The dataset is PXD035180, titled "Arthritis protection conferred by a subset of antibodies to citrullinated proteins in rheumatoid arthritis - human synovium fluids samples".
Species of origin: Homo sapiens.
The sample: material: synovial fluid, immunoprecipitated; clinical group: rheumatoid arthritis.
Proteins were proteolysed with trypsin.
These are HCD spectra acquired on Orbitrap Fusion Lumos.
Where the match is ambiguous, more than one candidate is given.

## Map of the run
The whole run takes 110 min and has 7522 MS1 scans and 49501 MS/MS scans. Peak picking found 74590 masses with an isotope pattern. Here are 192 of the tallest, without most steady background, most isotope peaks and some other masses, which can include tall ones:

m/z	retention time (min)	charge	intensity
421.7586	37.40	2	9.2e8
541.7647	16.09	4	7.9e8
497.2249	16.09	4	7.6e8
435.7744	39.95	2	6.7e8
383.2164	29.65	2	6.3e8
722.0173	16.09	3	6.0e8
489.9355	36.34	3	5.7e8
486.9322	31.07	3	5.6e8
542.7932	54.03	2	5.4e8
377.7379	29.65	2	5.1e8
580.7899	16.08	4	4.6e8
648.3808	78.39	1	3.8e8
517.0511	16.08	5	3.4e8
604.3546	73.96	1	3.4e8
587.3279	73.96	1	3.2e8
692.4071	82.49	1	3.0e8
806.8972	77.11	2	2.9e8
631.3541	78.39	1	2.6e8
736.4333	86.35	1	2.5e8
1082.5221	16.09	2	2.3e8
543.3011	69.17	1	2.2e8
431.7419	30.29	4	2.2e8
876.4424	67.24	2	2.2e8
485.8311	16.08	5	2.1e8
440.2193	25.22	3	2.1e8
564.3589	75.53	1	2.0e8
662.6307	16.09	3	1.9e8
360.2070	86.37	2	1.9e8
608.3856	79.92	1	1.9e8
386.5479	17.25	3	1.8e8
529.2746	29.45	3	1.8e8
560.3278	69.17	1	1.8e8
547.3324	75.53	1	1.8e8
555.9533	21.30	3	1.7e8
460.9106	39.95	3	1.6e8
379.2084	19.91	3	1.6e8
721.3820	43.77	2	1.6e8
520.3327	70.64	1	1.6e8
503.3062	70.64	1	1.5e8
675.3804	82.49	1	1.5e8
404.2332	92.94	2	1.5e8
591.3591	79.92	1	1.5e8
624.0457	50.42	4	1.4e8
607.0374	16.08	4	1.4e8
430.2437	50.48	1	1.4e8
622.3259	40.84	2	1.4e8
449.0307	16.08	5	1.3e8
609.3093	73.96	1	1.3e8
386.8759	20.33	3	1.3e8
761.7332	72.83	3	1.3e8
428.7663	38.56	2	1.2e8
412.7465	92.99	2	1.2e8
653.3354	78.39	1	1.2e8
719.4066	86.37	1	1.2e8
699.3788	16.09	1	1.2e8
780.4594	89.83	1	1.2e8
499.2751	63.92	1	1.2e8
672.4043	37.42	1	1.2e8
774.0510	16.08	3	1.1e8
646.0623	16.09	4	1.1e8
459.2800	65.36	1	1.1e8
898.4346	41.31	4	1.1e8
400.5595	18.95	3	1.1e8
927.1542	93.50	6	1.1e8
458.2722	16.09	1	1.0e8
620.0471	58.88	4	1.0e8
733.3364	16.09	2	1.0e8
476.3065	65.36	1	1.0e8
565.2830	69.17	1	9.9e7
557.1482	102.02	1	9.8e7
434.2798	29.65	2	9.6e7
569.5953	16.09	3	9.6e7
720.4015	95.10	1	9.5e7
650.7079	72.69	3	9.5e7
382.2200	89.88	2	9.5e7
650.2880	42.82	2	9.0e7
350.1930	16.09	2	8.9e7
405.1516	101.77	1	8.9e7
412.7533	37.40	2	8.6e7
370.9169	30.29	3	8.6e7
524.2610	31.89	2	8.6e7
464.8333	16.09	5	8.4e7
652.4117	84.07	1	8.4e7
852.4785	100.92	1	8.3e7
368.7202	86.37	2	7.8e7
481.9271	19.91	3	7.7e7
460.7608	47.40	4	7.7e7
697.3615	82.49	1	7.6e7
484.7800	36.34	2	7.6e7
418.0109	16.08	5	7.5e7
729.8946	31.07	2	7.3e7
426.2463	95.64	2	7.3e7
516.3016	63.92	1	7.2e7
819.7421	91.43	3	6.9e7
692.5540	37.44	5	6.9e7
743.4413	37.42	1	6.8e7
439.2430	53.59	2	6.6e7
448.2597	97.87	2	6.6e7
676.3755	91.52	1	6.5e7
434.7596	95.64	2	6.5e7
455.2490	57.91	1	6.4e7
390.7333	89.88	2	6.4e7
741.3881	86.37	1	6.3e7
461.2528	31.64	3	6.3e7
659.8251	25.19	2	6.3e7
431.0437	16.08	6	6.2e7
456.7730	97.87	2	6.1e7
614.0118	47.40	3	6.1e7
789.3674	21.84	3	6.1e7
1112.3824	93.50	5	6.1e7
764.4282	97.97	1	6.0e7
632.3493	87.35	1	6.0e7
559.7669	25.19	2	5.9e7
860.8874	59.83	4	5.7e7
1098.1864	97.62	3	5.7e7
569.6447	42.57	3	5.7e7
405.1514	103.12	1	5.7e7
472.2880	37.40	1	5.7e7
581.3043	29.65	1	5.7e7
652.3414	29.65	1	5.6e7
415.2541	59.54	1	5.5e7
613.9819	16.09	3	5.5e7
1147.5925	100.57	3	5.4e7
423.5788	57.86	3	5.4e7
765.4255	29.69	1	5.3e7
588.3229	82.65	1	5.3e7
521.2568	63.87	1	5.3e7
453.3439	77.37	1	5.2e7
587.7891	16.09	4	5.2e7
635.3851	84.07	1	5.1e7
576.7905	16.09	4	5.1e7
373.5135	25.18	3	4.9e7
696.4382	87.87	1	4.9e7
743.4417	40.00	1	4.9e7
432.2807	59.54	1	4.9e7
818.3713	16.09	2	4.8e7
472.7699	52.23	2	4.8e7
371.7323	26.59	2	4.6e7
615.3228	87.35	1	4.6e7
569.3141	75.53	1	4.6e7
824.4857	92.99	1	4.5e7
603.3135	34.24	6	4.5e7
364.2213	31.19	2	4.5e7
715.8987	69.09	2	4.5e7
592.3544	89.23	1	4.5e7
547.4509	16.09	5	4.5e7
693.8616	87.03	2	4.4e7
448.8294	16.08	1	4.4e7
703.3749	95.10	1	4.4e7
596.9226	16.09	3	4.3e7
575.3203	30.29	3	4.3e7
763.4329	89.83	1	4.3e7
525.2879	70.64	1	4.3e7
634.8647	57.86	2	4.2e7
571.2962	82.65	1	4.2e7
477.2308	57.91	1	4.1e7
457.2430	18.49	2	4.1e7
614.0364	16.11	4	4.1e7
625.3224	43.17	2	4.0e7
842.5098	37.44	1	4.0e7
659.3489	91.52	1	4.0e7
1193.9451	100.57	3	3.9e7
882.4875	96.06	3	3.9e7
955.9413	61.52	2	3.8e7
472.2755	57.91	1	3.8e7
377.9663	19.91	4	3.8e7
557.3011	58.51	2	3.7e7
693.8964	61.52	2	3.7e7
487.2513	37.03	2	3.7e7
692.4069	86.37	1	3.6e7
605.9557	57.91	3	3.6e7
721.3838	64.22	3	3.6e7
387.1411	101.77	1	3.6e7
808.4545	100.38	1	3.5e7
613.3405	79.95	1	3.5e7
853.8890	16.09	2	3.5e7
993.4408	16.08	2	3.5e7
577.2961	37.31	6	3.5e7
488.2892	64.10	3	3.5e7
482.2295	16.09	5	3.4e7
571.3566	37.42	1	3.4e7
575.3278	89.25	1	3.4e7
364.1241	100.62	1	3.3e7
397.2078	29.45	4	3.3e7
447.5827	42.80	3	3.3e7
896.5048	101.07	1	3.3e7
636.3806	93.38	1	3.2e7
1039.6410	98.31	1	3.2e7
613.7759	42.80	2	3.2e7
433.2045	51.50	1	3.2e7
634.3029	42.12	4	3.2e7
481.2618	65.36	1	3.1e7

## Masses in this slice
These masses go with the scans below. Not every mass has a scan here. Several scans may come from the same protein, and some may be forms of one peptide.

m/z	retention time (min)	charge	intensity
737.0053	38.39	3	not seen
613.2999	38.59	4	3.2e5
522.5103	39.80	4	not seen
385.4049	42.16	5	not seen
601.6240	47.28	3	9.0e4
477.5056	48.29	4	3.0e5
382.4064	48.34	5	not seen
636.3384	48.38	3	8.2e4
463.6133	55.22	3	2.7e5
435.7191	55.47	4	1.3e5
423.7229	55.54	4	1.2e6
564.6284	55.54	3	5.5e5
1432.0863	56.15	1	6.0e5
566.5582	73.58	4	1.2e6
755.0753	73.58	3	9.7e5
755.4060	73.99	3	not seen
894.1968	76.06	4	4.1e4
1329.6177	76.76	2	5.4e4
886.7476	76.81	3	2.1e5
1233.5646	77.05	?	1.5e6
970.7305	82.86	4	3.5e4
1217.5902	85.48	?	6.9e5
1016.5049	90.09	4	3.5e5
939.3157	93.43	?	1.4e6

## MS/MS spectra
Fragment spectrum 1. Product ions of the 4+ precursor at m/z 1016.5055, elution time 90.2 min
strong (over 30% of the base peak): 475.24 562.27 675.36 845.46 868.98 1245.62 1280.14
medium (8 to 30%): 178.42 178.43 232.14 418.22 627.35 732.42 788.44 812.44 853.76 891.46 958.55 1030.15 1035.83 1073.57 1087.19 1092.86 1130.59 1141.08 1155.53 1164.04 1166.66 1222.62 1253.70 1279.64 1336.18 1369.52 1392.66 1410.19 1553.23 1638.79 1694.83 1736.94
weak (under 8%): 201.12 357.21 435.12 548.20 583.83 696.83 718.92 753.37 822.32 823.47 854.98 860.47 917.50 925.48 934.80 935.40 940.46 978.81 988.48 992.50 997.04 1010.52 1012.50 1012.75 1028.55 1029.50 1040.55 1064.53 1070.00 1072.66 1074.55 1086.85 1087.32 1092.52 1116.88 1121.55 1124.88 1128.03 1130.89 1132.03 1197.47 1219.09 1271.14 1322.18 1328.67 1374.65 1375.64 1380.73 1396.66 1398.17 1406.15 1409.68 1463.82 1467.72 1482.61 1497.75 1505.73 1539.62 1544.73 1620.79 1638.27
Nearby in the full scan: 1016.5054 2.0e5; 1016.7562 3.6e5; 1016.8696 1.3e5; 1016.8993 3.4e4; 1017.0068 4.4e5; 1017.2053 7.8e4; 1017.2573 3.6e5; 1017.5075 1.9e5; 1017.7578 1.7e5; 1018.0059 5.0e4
Hits: {"LKDPVKMGPTVSPIC[+57.0215]LPGTSSDYNLM[+15.9949]DGDLGLISGWGR": "confident"}
Annotation:
232.14: y2
418.22: y3
475.24: y4
562.27: y5
675.36: y6
788.44: y7
845.46: y8
958.55: y9
1073.57: y10
1130.59: y11
1245.62: y12
1392.66: y13
696.83: y13^2
1505.73: y14
753.37: y14^2
1164.04: y22^2
357.21: b3
1166.66: b11
583.83: b11^2
1253.70: b12
627.35: b12^2
1463.82: b14
732.42: b14^2
812.44: b15^2
1736.94: b16
868.98: b16^2
917.50: b17^2
1141.08: b22^2
1222.62: b23^2
1279.64: b24^2
1336.18: b25^2
1553.23: b29^2
1035.83: b29^3
1092.52: b31^3
1694.83: b32^2
1374.65: y13-H2O
1375.64: y13-NH3
1132.03: y22-CH4SO^2
1155.53: y22-NH3^2
1396.66: y26-H2O^2
1544.73: b29-NH3^2
201.12: int TV
435.12: int M[+15.9949]DGD
1092.86: b31^3 iso1
1280.14: b24^2 iso1

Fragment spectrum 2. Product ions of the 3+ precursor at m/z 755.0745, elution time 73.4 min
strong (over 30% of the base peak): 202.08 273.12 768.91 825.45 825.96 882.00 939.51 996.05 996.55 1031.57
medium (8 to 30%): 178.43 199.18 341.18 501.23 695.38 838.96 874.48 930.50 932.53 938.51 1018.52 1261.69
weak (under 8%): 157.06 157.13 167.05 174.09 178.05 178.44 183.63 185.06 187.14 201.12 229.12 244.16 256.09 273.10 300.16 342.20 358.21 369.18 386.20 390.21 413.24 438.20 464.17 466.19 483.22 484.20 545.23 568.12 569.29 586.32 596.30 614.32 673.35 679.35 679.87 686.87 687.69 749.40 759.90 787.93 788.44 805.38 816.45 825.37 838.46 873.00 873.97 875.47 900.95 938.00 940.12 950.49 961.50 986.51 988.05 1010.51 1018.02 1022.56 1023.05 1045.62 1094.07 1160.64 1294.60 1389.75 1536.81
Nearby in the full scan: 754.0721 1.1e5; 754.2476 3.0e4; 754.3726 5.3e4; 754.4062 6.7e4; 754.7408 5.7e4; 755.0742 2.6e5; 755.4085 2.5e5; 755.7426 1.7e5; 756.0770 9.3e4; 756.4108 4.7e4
Hits: {"SNALDIIFQTDLTGQKKGWK": "confident"}
Annotation:
390.21: y3
932.53: y8
1045.62: y9
1160.64: y10
1261.69: y11
1389.75: y12
695.38: y12^2
1536.81: y13
768.91: y13^2
825.45: y14^2
882.00: y15^2
939.51: y16^2
996.05: y17^2
1031.57: y18^2
202.08: b2
273.12: b3
386.20: b4
501.23: b5
614.32: b6
686.87: y12-NH3^2
759.90: y13-H2O^2
816.45: y14-H2O^2
930.50: y16-H2O^2
1022.56: y18-H2O^2
1023.05: y18-NH3^2
185.06: b2-NH3
256.09: b3-NH3
369.18: b4-NH3
483.22: b5-H2O
484.20: b5-NH3
596.30: b6-H2O
174.09: a2
358.21: a4
586.32: a6
749.40: p-NH3^3
201.12: int LD-CO
229.12: int LD
300.16: int ALD
342.20: int LDI
413.24: int ALDI
825.96: y14^2 iso1
996.55: y17^2 iso1

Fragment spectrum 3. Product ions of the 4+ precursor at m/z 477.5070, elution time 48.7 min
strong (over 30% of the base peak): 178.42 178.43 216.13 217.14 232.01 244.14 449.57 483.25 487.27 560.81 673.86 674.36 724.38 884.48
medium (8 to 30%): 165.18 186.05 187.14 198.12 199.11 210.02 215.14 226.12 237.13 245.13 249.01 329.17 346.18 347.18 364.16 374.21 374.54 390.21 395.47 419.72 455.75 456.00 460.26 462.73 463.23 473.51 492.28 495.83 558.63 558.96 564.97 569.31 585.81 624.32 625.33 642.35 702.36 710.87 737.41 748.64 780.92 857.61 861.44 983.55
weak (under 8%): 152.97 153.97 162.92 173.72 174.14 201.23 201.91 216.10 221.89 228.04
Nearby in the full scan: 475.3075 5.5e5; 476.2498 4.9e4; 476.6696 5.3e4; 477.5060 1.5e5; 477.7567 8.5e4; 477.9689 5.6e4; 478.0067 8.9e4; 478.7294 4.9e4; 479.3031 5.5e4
Hits: {"SKMLTPEHVFIHPGWK": "confident"}
Annotation:
390.21: y3
487.27: y4
244.14: y4^2
624.32: y5
737.41: y6
884.48: y7
983.55: y8
492.28: y8^2
560.81: y9^2
374.21: y9^3
625.33: y10^2
673.86: y11^2
449.57: y11^3
724.38: y12^2
483.25: y12^3
780.92: y13^2
455.75: y15^4
216.13: b2
347.18: b3
460.26: b4
462.73: b8^2
585.81: b10^2
642.35: b11^2
710.87: b12^2
198.12: b2-H2O
199.11: b2-NH3
329.17: b3-H2O
702.36: b12-NH3^2
187.14: int LT-CO
215.14: int LT
217.14: int ML-CO
237.13: int HV
245.13: int ML
346.18: int MLT
364.16: int PEH
463.23: int PEHV
456.00: y15^4 iso1
674.36: y11^2 iso1

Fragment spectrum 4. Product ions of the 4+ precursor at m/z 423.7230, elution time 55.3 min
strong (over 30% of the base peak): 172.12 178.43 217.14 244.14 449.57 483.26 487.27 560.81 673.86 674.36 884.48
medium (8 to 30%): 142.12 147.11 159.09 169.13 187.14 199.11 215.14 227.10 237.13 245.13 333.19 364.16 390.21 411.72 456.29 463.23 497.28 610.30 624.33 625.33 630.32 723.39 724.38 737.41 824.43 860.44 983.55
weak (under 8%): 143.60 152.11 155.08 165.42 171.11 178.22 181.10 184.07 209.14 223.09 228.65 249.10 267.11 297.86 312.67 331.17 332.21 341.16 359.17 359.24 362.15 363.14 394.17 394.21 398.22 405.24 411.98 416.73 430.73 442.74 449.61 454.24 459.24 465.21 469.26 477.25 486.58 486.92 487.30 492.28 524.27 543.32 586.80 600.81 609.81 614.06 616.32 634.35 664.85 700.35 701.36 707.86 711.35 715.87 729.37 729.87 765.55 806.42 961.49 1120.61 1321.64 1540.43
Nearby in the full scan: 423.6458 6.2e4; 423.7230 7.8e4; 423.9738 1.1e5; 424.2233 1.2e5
Against scan 3, the neutral mass is about 215.14 Da lighter. Recurring here: that scan's y8, y8^2, y9^2, y10^2, y11^2, y11^3, y12^2 and y12^3.
Hits: {"MLTPEHVFIHPGWK": "confident"}
Annotation:
147.11: y1
333.19: y2
390.21: y3
487.27: y4
244.14: y4^2
624.33: y5
312.67: y5^2
737.41: y6
884.48: y7
442.74: y7^2
983.55: y8
492.28: y8^2
1120.61: y9
560.81: y9^2
625.33: y10^2
673.86: y11^2
449.57: y11^3
724.38: y12^2
483.26: y12^3
245.13: b2
469.26: y4-H2O
616.32: y10-H2O^2
664.85: y11-H2O^2
217.14: a2
155.08: int PG
171.11: int TP-CO
181.10: int TP-H2O
187.14: int LT-CO
199.11: int TP
209.14: int HV-CO
215.14: int LT
227.10: int PE
237.13: int HV
249.10: int EH-H2O
267.11: int EH
341.16: int PGW
364.16: int PEH
398.22: int FIH
463.23: int PEHV
465.21: int TPEH
497.28: int HVFI
610.30: int PEHVF
723.39: int PEHVFI
159.09: imm(W)
674.36: y11^2 iso1

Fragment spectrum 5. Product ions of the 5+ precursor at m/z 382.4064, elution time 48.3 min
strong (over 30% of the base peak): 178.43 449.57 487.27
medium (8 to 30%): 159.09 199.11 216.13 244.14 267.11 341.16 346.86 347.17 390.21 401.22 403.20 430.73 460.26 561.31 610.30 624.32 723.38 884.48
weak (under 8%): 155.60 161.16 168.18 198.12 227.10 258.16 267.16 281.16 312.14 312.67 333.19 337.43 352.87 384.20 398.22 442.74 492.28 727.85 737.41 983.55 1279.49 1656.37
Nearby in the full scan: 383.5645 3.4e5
Hits: {"SKMLTPEHVFIHPGWK with an M+1 precursor": "confident"}
Annotation:
333.19: y2
390.21: y3
487.27: y4
244.14: y4^2
624.32: y5
312.67: y5^2
737.41: y6
884.48: y7
442.74: y7^2
983.55: y8
492.28: y8^2
449.57: y11^3
216.13: b2
347.17: b3
460.26: b4
561.31: b5
281.16: b5^2
198.12: b2-H2O
199.11: b2-NH3
227.10: int PE
267.11: int EH
341.16: int PGW
384.20: int HVF
398.22: int FIH
610.30: int PEHVF
723.38: int PEHVFI
159.09: imm(W)

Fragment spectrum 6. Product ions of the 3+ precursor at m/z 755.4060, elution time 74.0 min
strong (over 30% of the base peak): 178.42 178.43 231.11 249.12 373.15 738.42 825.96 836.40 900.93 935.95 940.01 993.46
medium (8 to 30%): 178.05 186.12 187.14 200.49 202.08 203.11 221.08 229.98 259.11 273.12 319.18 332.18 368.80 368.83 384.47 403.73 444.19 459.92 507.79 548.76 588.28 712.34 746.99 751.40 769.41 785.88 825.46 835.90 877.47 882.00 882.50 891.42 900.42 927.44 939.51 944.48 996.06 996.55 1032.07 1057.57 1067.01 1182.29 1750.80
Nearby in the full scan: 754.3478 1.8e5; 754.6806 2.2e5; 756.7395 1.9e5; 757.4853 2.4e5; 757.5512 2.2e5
Hits: unidentified

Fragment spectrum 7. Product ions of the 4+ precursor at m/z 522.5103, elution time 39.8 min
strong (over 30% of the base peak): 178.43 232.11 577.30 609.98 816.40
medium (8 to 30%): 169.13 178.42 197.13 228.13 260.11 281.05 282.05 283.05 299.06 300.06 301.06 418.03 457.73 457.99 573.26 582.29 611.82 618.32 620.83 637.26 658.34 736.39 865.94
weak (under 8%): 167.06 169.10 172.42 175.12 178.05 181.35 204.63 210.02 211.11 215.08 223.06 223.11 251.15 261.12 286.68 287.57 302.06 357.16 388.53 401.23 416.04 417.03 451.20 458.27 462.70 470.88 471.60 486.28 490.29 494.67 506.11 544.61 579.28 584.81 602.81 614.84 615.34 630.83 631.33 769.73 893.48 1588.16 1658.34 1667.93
Hits: {"C[+57.0215]VPVC[+57.0215]GVPREPFEEKQR": "fairly confident"}
Annotation:
175.12: y1
658.34: y10^2
736.39: y12^2
816.40: y13^2
544.61: y13^3
865.94: y14^2
609.98: y15^3
457.73: y15^4
260.11: b2
357.16: b3
232.11: a2
457.99: y15^4 iso1

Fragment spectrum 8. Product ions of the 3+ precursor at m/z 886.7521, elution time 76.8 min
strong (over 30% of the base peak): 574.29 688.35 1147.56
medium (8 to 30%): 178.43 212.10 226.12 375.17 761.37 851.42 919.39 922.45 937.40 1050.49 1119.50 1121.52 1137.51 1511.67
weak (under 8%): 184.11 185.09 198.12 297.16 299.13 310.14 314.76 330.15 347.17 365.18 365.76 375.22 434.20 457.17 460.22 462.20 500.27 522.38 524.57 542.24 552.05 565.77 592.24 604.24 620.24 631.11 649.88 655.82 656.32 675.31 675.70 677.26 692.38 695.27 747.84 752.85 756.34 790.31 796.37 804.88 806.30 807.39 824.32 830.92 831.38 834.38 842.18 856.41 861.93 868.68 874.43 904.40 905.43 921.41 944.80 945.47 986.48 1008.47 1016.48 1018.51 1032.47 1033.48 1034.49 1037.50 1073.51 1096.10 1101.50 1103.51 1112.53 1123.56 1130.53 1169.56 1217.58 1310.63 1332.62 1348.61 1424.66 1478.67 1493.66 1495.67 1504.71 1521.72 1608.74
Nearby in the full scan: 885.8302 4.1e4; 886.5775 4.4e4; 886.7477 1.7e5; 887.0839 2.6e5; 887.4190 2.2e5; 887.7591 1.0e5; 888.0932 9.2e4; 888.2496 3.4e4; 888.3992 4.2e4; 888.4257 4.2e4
Hits: {"EPTM[+15.9949]YGEILSPNYPQAYPSEVEK": "confident"}
Annotation:
375.22: y3
688.35: y6
851.42: y7
922.45: y8
1147.56: y10
574.29: y10^2
1310.63: y11
655.82: y11^2
1424.66: y12
1521.72: y13
761.37: y13^2
804.88: y14^2
695.27: b6
824.32: b7
937.40: b8
1137.51: b10
1348.61: b12
1511.67: b13
905.43: y8-NH3
1033.48: y9-NH3
1130.53: y10-NH3
565.77: y10-NH3^2
1504.71: y13-NH3
752.85: y13-NH3^2
796.37: y14-NH3^2
310.14: b3-H2O
457.17: b4-H2O
620.24: b5-H2O
677.26: b6-H2O
806.30: b7-H2O
919.39: b8-H2O
986.48: b9-CH4SO
1032.47: b9-H2O
1073.51: b10-CH4SO
1119.50: b10-H2O
1493.66: b13-H2O
184.11: int PN-CO
185.09: int SP
198.12: int PQ-CO
212.10: int PN
226.12: int PQ
297.16: int PQA
299.13: int SPN
375.17: int PNY
460.22: int YPQA
462.20: int SPNY
542.24: int PSEVE
656.32: y11^2 iso1
1034.49: y9-NH3 iso1

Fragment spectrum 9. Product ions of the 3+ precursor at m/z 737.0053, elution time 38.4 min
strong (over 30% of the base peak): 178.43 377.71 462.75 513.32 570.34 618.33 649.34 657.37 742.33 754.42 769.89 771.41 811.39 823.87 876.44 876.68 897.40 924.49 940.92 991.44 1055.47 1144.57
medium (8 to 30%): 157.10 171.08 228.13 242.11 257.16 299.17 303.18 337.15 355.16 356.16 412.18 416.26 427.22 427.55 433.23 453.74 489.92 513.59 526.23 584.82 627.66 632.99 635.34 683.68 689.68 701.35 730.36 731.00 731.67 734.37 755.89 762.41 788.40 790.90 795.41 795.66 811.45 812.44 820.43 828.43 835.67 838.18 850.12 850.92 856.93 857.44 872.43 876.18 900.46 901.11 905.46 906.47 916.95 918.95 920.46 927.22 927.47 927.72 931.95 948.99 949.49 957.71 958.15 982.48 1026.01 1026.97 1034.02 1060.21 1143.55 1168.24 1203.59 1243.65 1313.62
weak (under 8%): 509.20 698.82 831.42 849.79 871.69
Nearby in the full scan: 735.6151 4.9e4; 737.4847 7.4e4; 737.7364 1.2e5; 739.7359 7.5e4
Hits: {"VGATSFYSTC[+57.0215]QSNGKWSNSK": "fairly confident"}
Annotation:
920.46: y8
698.82: y12^2
742.33: y13^2
823.87: y14^2
897.40: y15^2
940.92: y16^2
991.44: y17^2
1026.97: y18^2
1055.47: y19^2
157.10: b2
228.13: b3
731.00: p-H2O^3

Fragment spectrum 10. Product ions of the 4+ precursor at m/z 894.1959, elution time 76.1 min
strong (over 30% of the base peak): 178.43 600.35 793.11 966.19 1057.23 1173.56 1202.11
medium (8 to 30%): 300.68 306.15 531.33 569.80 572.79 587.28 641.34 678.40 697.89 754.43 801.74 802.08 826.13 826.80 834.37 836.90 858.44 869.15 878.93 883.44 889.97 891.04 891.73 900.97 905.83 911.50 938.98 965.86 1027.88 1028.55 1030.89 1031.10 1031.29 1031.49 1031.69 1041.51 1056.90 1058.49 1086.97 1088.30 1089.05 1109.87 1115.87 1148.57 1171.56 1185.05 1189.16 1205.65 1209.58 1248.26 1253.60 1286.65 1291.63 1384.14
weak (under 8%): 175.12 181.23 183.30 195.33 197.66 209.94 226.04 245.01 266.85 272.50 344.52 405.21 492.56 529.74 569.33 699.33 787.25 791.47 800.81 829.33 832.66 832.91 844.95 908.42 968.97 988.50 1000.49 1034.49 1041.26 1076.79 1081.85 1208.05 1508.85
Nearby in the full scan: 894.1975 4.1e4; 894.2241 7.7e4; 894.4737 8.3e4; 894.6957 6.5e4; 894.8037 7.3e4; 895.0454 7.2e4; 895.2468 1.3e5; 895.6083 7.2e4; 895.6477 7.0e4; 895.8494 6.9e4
Hits: {"LKC[+57.0215]QPVDC[+57.0215]GIPESIENGKVEDPESTLFGSVIR": "fairly confident"}
Annotation:
175.12: y1
531.33: y5
678.40: y6
791.47: y7
1205.65: y11
1089.05: y20^2
1202.11: y22^2
801.74: y22^3
858.44: y24^3
1058.49: b9
529.74: b9^2
1171.56: b10
699.33: b12^2
1185.05: b21^2
802.08: y22^3 iso1

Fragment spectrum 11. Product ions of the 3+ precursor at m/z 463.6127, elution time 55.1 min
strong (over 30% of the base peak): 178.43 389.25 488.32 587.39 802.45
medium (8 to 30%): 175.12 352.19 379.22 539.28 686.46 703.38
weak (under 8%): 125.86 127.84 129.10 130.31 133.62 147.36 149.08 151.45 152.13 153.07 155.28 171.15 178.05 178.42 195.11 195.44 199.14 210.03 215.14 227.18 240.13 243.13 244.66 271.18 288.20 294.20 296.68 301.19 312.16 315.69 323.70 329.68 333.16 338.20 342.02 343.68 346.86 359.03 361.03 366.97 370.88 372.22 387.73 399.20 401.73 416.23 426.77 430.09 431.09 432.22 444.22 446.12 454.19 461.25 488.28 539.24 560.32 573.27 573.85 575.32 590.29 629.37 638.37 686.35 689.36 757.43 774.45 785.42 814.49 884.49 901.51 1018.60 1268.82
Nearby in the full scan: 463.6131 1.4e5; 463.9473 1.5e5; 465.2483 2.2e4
Hits: {"LEKGFQVVVTLR": "confident"}
Annotation:
175.12: y1
288.20: y2
389.25: y3
488.32: y4
244.66: y4^2
587.39: y5
294.20: y5^2
686.46: y6
1018.60: y9
573.85: y10^2
638.37: y11^2
243.13: b2
575.32: b5
703.38: b6
352.19: b6^2
802.45: b7
401.73: b7^2
901.51: b8
271.18: y2-NH3
372.22: y3-NH3
629.37: y11-H2O^2
686.35: b6-NH3
343.68: b6-NH3^2
785.42: b7-NH3
884.49: b8-NH3
215.14: a2
774.45: a7
171.15: int VV-CO
199.14: int VV
333.16: int GFQ
432.22: int GFQV
461.25: int KGFQ

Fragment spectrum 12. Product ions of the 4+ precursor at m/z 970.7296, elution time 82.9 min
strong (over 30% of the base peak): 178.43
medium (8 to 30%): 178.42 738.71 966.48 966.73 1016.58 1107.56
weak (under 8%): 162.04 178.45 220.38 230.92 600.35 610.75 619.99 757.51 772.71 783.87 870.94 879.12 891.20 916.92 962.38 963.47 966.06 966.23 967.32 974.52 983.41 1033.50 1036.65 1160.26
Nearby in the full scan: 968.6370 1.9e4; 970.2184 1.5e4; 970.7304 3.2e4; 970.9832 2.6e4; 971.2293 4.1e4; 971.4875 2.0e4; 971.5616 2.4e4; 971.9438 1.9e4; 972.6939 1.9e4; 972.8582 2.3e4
Hits: {"SSNNPHSPIVEEFQVPYNKLQVIFKSDFSNEER with an M+1 precursor": "tentative"}
Annotation:
983.41: y8
1107.56: y18^2
738.71: y18^3
1033.50: b10
783.87: b14^2
963.47: b17^2
966.23: p-NH3^4
966.48: p-NH3^4 iso1
966.73: p-NH3^4 iso2

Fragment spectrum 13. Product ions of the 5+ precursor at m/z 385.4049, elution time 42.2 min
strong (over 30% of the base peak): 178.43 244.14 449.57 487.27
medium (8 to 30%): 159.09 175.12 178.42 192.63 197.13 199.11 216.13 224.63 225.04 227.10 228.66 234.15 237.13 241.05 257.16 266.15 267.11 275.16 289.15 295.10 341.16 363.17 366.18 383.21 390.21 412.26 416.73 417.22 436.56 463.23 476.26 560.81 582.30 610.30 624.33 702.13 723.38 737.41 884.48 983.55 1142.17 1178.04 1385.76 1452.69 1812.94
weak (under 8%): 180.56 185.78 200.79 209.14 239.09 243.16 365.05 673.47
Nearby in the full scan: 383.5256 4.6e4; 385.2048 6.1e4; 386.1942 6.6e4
Compared with scan 3, this peptide measures about 15.99 Da heavier. Recurring here: that scan's y4, y4^2, y5, y6, y7, y8, y9^2 and y11^3. Shifted by that mass: scan 3's b3 to 363.17, b4 to 476.26.
Hits: {"SKM[+15.9949]LTPEHVFIHPGWK": "confident"}
Annotation:
390.21: y3
487.27: y4
244.14: y4^2
624.33: y5
737.41: y6
884.48: y7
983.55: y8
560.81: y9^2
417.22: y10^3
449.57: y11^3
216.13: b2
363.17: b3
476.26: b4
289.15: b5^2
199.11: b2-NH3
412.26: b4-CH4SO
209.14: int HV-CO
227.10: int PE
237.13: int HV
267.11: int EH
341.16: int PGW
366.18: int EHV
463.23: int PEHV
610.30: int PEHVF
723.38: int PEHVFI
159.09: imm(W)

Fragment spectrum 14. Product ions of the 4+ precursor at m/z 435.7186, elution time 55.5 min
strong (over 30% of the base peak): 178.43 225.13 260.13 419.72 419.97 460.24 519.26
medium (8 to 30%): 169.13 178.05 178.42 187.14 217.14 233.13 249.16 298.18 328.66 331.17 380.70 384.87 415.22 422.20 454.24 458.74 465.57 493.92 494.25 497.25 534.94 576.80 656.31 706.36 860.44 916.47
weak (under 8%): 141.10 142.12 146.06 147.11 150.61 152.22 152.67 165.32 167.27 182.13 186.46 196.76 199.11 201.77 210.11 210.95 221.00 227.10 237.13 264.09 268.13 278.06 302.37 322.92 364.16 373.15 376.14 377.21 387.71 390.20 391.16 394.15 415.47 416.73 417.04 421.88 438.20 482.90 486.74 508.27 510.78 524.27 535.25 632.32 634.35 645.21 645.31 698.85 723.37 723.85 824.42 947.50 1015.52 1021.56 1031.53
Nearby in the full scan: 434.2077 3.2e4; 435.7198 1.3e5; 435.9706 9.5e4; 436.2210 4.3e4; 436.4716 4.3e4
Hits: {"M[+15.9949]LTPEHVFIHPGW[+31.9898]K": "leaning"}
Annotation:
147.11: y1
422.20: y3
519.26: y4
260.13: y4^2
656.31: y5
328.66: y5^2
916.47: y7
458.74: y7^2
508.27: y8^2
576.80: y9^2
384.87: y9^3
460.24: y11^3
493.92: y12^3
632.32: y10-H2O^2
298.18: b3-CH4SO
524.27: b5-CH4SO
233.13: a2
419.72: p-CH4SO^4
364.16: int PEH
373.15: int PGW[+31.9898]
419.97: p-CH4SO^4 iso1

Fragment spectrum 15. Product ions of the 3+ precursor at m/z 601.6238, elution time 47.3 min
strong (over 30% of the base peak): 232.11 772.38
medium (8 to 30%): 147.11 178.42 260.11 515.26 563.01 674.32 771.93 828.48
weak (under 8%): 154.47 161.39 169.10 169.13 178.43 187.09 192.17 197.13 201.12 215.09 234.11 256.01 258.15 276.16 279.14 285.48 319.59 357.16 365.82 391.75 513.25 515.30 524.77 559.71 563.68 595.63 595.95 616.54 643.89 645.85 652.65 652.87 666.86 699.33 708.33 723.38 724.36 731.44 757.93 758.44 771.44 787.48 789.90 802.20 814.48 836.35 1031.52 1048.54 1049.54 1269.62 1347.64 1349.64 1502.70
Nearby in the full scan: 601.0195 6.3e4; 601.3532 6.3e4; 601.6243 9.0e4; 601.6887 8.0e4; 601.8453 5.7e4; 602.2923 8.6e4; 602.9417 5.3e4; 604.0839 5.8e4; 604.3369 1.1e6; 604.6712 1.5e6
Compared with scan 7, this peptide measures about 284.16 Da lighter. Shared peaks include scan 7's b2 and b3. Moved by the same mass, divided by the ion's charge: scan 7's y13^2 to 674.32 (y11^2 here), y15^3 to 515.26 (y13^3 here).
Hits: {"C[+57.0215]VPVC[+57.0215]GVPREPFEEK": "confident"}
Annotation:
147.11: y1
276.16: y2
1031.52: y8
1347.64: y11
674.32: y11^2
772.38: y13^2
515.26: y13^3
260.11: b2
357.16: b3
258.15: y2-H2O
232.11: a2
595.63: p-H2O^3
595.95: p-NH3^3
169.13: int VP-CO
197.13: int VP
513.25: int PVC[+57.0215]GV

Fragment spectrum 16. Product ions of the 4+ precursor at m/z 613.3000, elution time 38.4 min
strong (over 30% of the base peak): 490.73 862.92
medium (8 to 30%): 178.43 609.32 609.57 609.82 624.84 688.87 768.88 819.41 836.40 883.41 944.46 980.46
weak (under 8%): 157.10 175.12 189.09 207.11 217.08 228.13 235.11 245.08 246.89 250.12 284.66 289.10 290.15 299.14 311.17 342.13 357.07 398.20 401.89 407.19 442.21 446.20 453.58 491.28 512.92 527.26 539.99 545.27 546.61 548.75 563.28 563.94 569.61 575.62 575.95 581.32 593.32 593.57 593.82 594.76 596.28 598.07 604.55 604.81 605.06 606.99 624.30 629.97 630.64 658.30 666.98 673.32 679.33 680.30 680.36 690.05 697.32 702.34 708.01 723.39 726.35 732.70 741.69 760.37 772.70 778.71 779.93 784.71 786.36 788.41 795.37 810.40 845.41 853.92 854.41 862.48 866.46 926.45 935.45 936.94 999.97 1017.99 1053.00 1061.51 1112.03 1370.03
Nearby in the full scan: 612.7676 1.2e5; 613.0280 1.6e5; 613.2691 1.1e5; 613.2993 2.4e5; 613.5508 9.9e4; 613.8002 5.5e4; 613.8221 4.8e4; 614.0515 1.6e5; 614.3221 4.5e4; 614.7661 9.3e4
Against scan 9, the neutral mass is about 241.18 Da heavier. Recurring here: scan 9's b2 and b3. Shifted by that mass, divided by the ion's charge: scan 9's y12^2 to 819.41 (y14^2 here), y13^2 to 862.92 (y15^2 here), y14^2 to 944.46 (y16^2 here), y15^2 to 1017.99 (y17^2 here), y16^2 to 1061.51 (y18^2 here).
Hits: {"VGATSFYSTC[+57.0215]QSNGKWSNSKLK": "confident"}
Annotation:
862.48: y7
581.32: y10^2
624.84: y11^2
688.87: y12^2
768.88: y13^2
512.92: y13^3
819.41: y14^2
546.61: y14^3
862.92: y15^2
575.62: y15^3
944.46: y16^2
629.97: y16^3
1017.99: y17^2
1061.51: y18^2
708.01: y18^3
1112.03: y19^2
741.69: y19^3
157.10: b2
228.13: b3
563.28: b6
726.35: b7
680.36: y12-NH3^2
760.37: y13-NH3^2
810.40: y14-H2O^2
853.92: y15-H2O^2
854.41: y15-NH3^2
935.45: y16-H2O^2
311.17: b4-H2O
398.20: b5-H2O
545.27: b6-H2O
795.37: b8-H2O
407.19: int ATSF
575.95: y15^3 iso1

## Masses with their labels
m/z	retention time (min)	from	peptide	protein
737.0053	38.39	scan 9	VGATSFYSTC[+57.0215]QSNGKWSNSK	C1S
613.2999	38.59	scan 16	VGATSFYSTC[+57.0215]QSNGKWSNSKLK	C1S
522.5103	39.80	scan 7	C[+57.0215]VPVC[+57.0215]GVPREPFEEKQR	C1S
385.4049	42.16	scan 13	SKM[+15.9949]LTPEHVFIHPGWK	C1S
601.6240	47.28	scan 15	C[+57.0215]VPVC[+57.0215]GVPREPFEEK	C1S
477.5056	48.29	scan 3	SKMLTPEHVFIHPGWK	C1S
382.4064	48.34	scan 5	SKMLTPEHVFIHPGWK with an M+1 precursor	C1S
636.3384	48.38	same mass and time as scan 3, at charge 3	SKMLTPEHVFIHPGWK	C1S
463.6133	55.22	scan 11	LEKGFQVVVTLR	C1S
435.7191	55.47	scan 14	M[+15.9949]LTPEHVFIHPGW[+31.9898]K (uncertain)	C1S, if the peptide is right
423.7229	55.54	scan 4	MLTPEHVFIHPGWK	C1S
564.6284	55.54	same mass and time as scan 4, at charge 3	MLTPEHVFIHPGWK	C1S
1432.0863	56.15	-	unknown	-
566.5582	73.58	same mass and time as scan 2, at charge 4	SNALDIIFQTDLTGQKKGWK	C1S
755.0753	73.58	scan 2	SNALDIIFQTDLTGQKKGWK	C1S
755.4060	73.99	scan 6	unknown	-
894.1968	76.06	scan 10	LKC[+57.0215]QPVDC[+57.0215]GIPESIENGKVEDPESTLFGSVIR	C1S
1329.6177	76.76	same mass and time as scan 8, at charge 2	EPTM[+15.9949]YGEILSPNYPQAYPSEVEK	C1S
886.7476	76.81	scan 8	EPTM[+15.9949]YGEILSPNYPQAYPSEVEK	C1S
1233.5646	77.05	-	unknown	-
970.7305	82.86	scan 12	SSNNPHSPIVEEFQVPYNKLQVIFKSDFSNEER with an M+1 precursor (uncertain)	C1S, if the peptide is right
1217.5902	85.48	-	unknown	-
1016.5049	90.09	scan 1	LKDPVKMGPTVSPIC[+57.0215]LPGTSSDYNLM[+15.9949]DGDLGLISGWGR	C1S
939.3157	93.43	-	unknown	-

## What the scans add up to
- Scans 1, 2, 3, 4, 5, 7, 8, 9, 10, 11, 13, 15 and 16: 11 peptides of Complement C1s subcomponent (C1S, P09871). These scans cover residues 16-38, 208-219, 265-284, 332-383, 421-437, 500-515 and 535-572 of its 688 residues. Scans 12 and 14 may belong here too.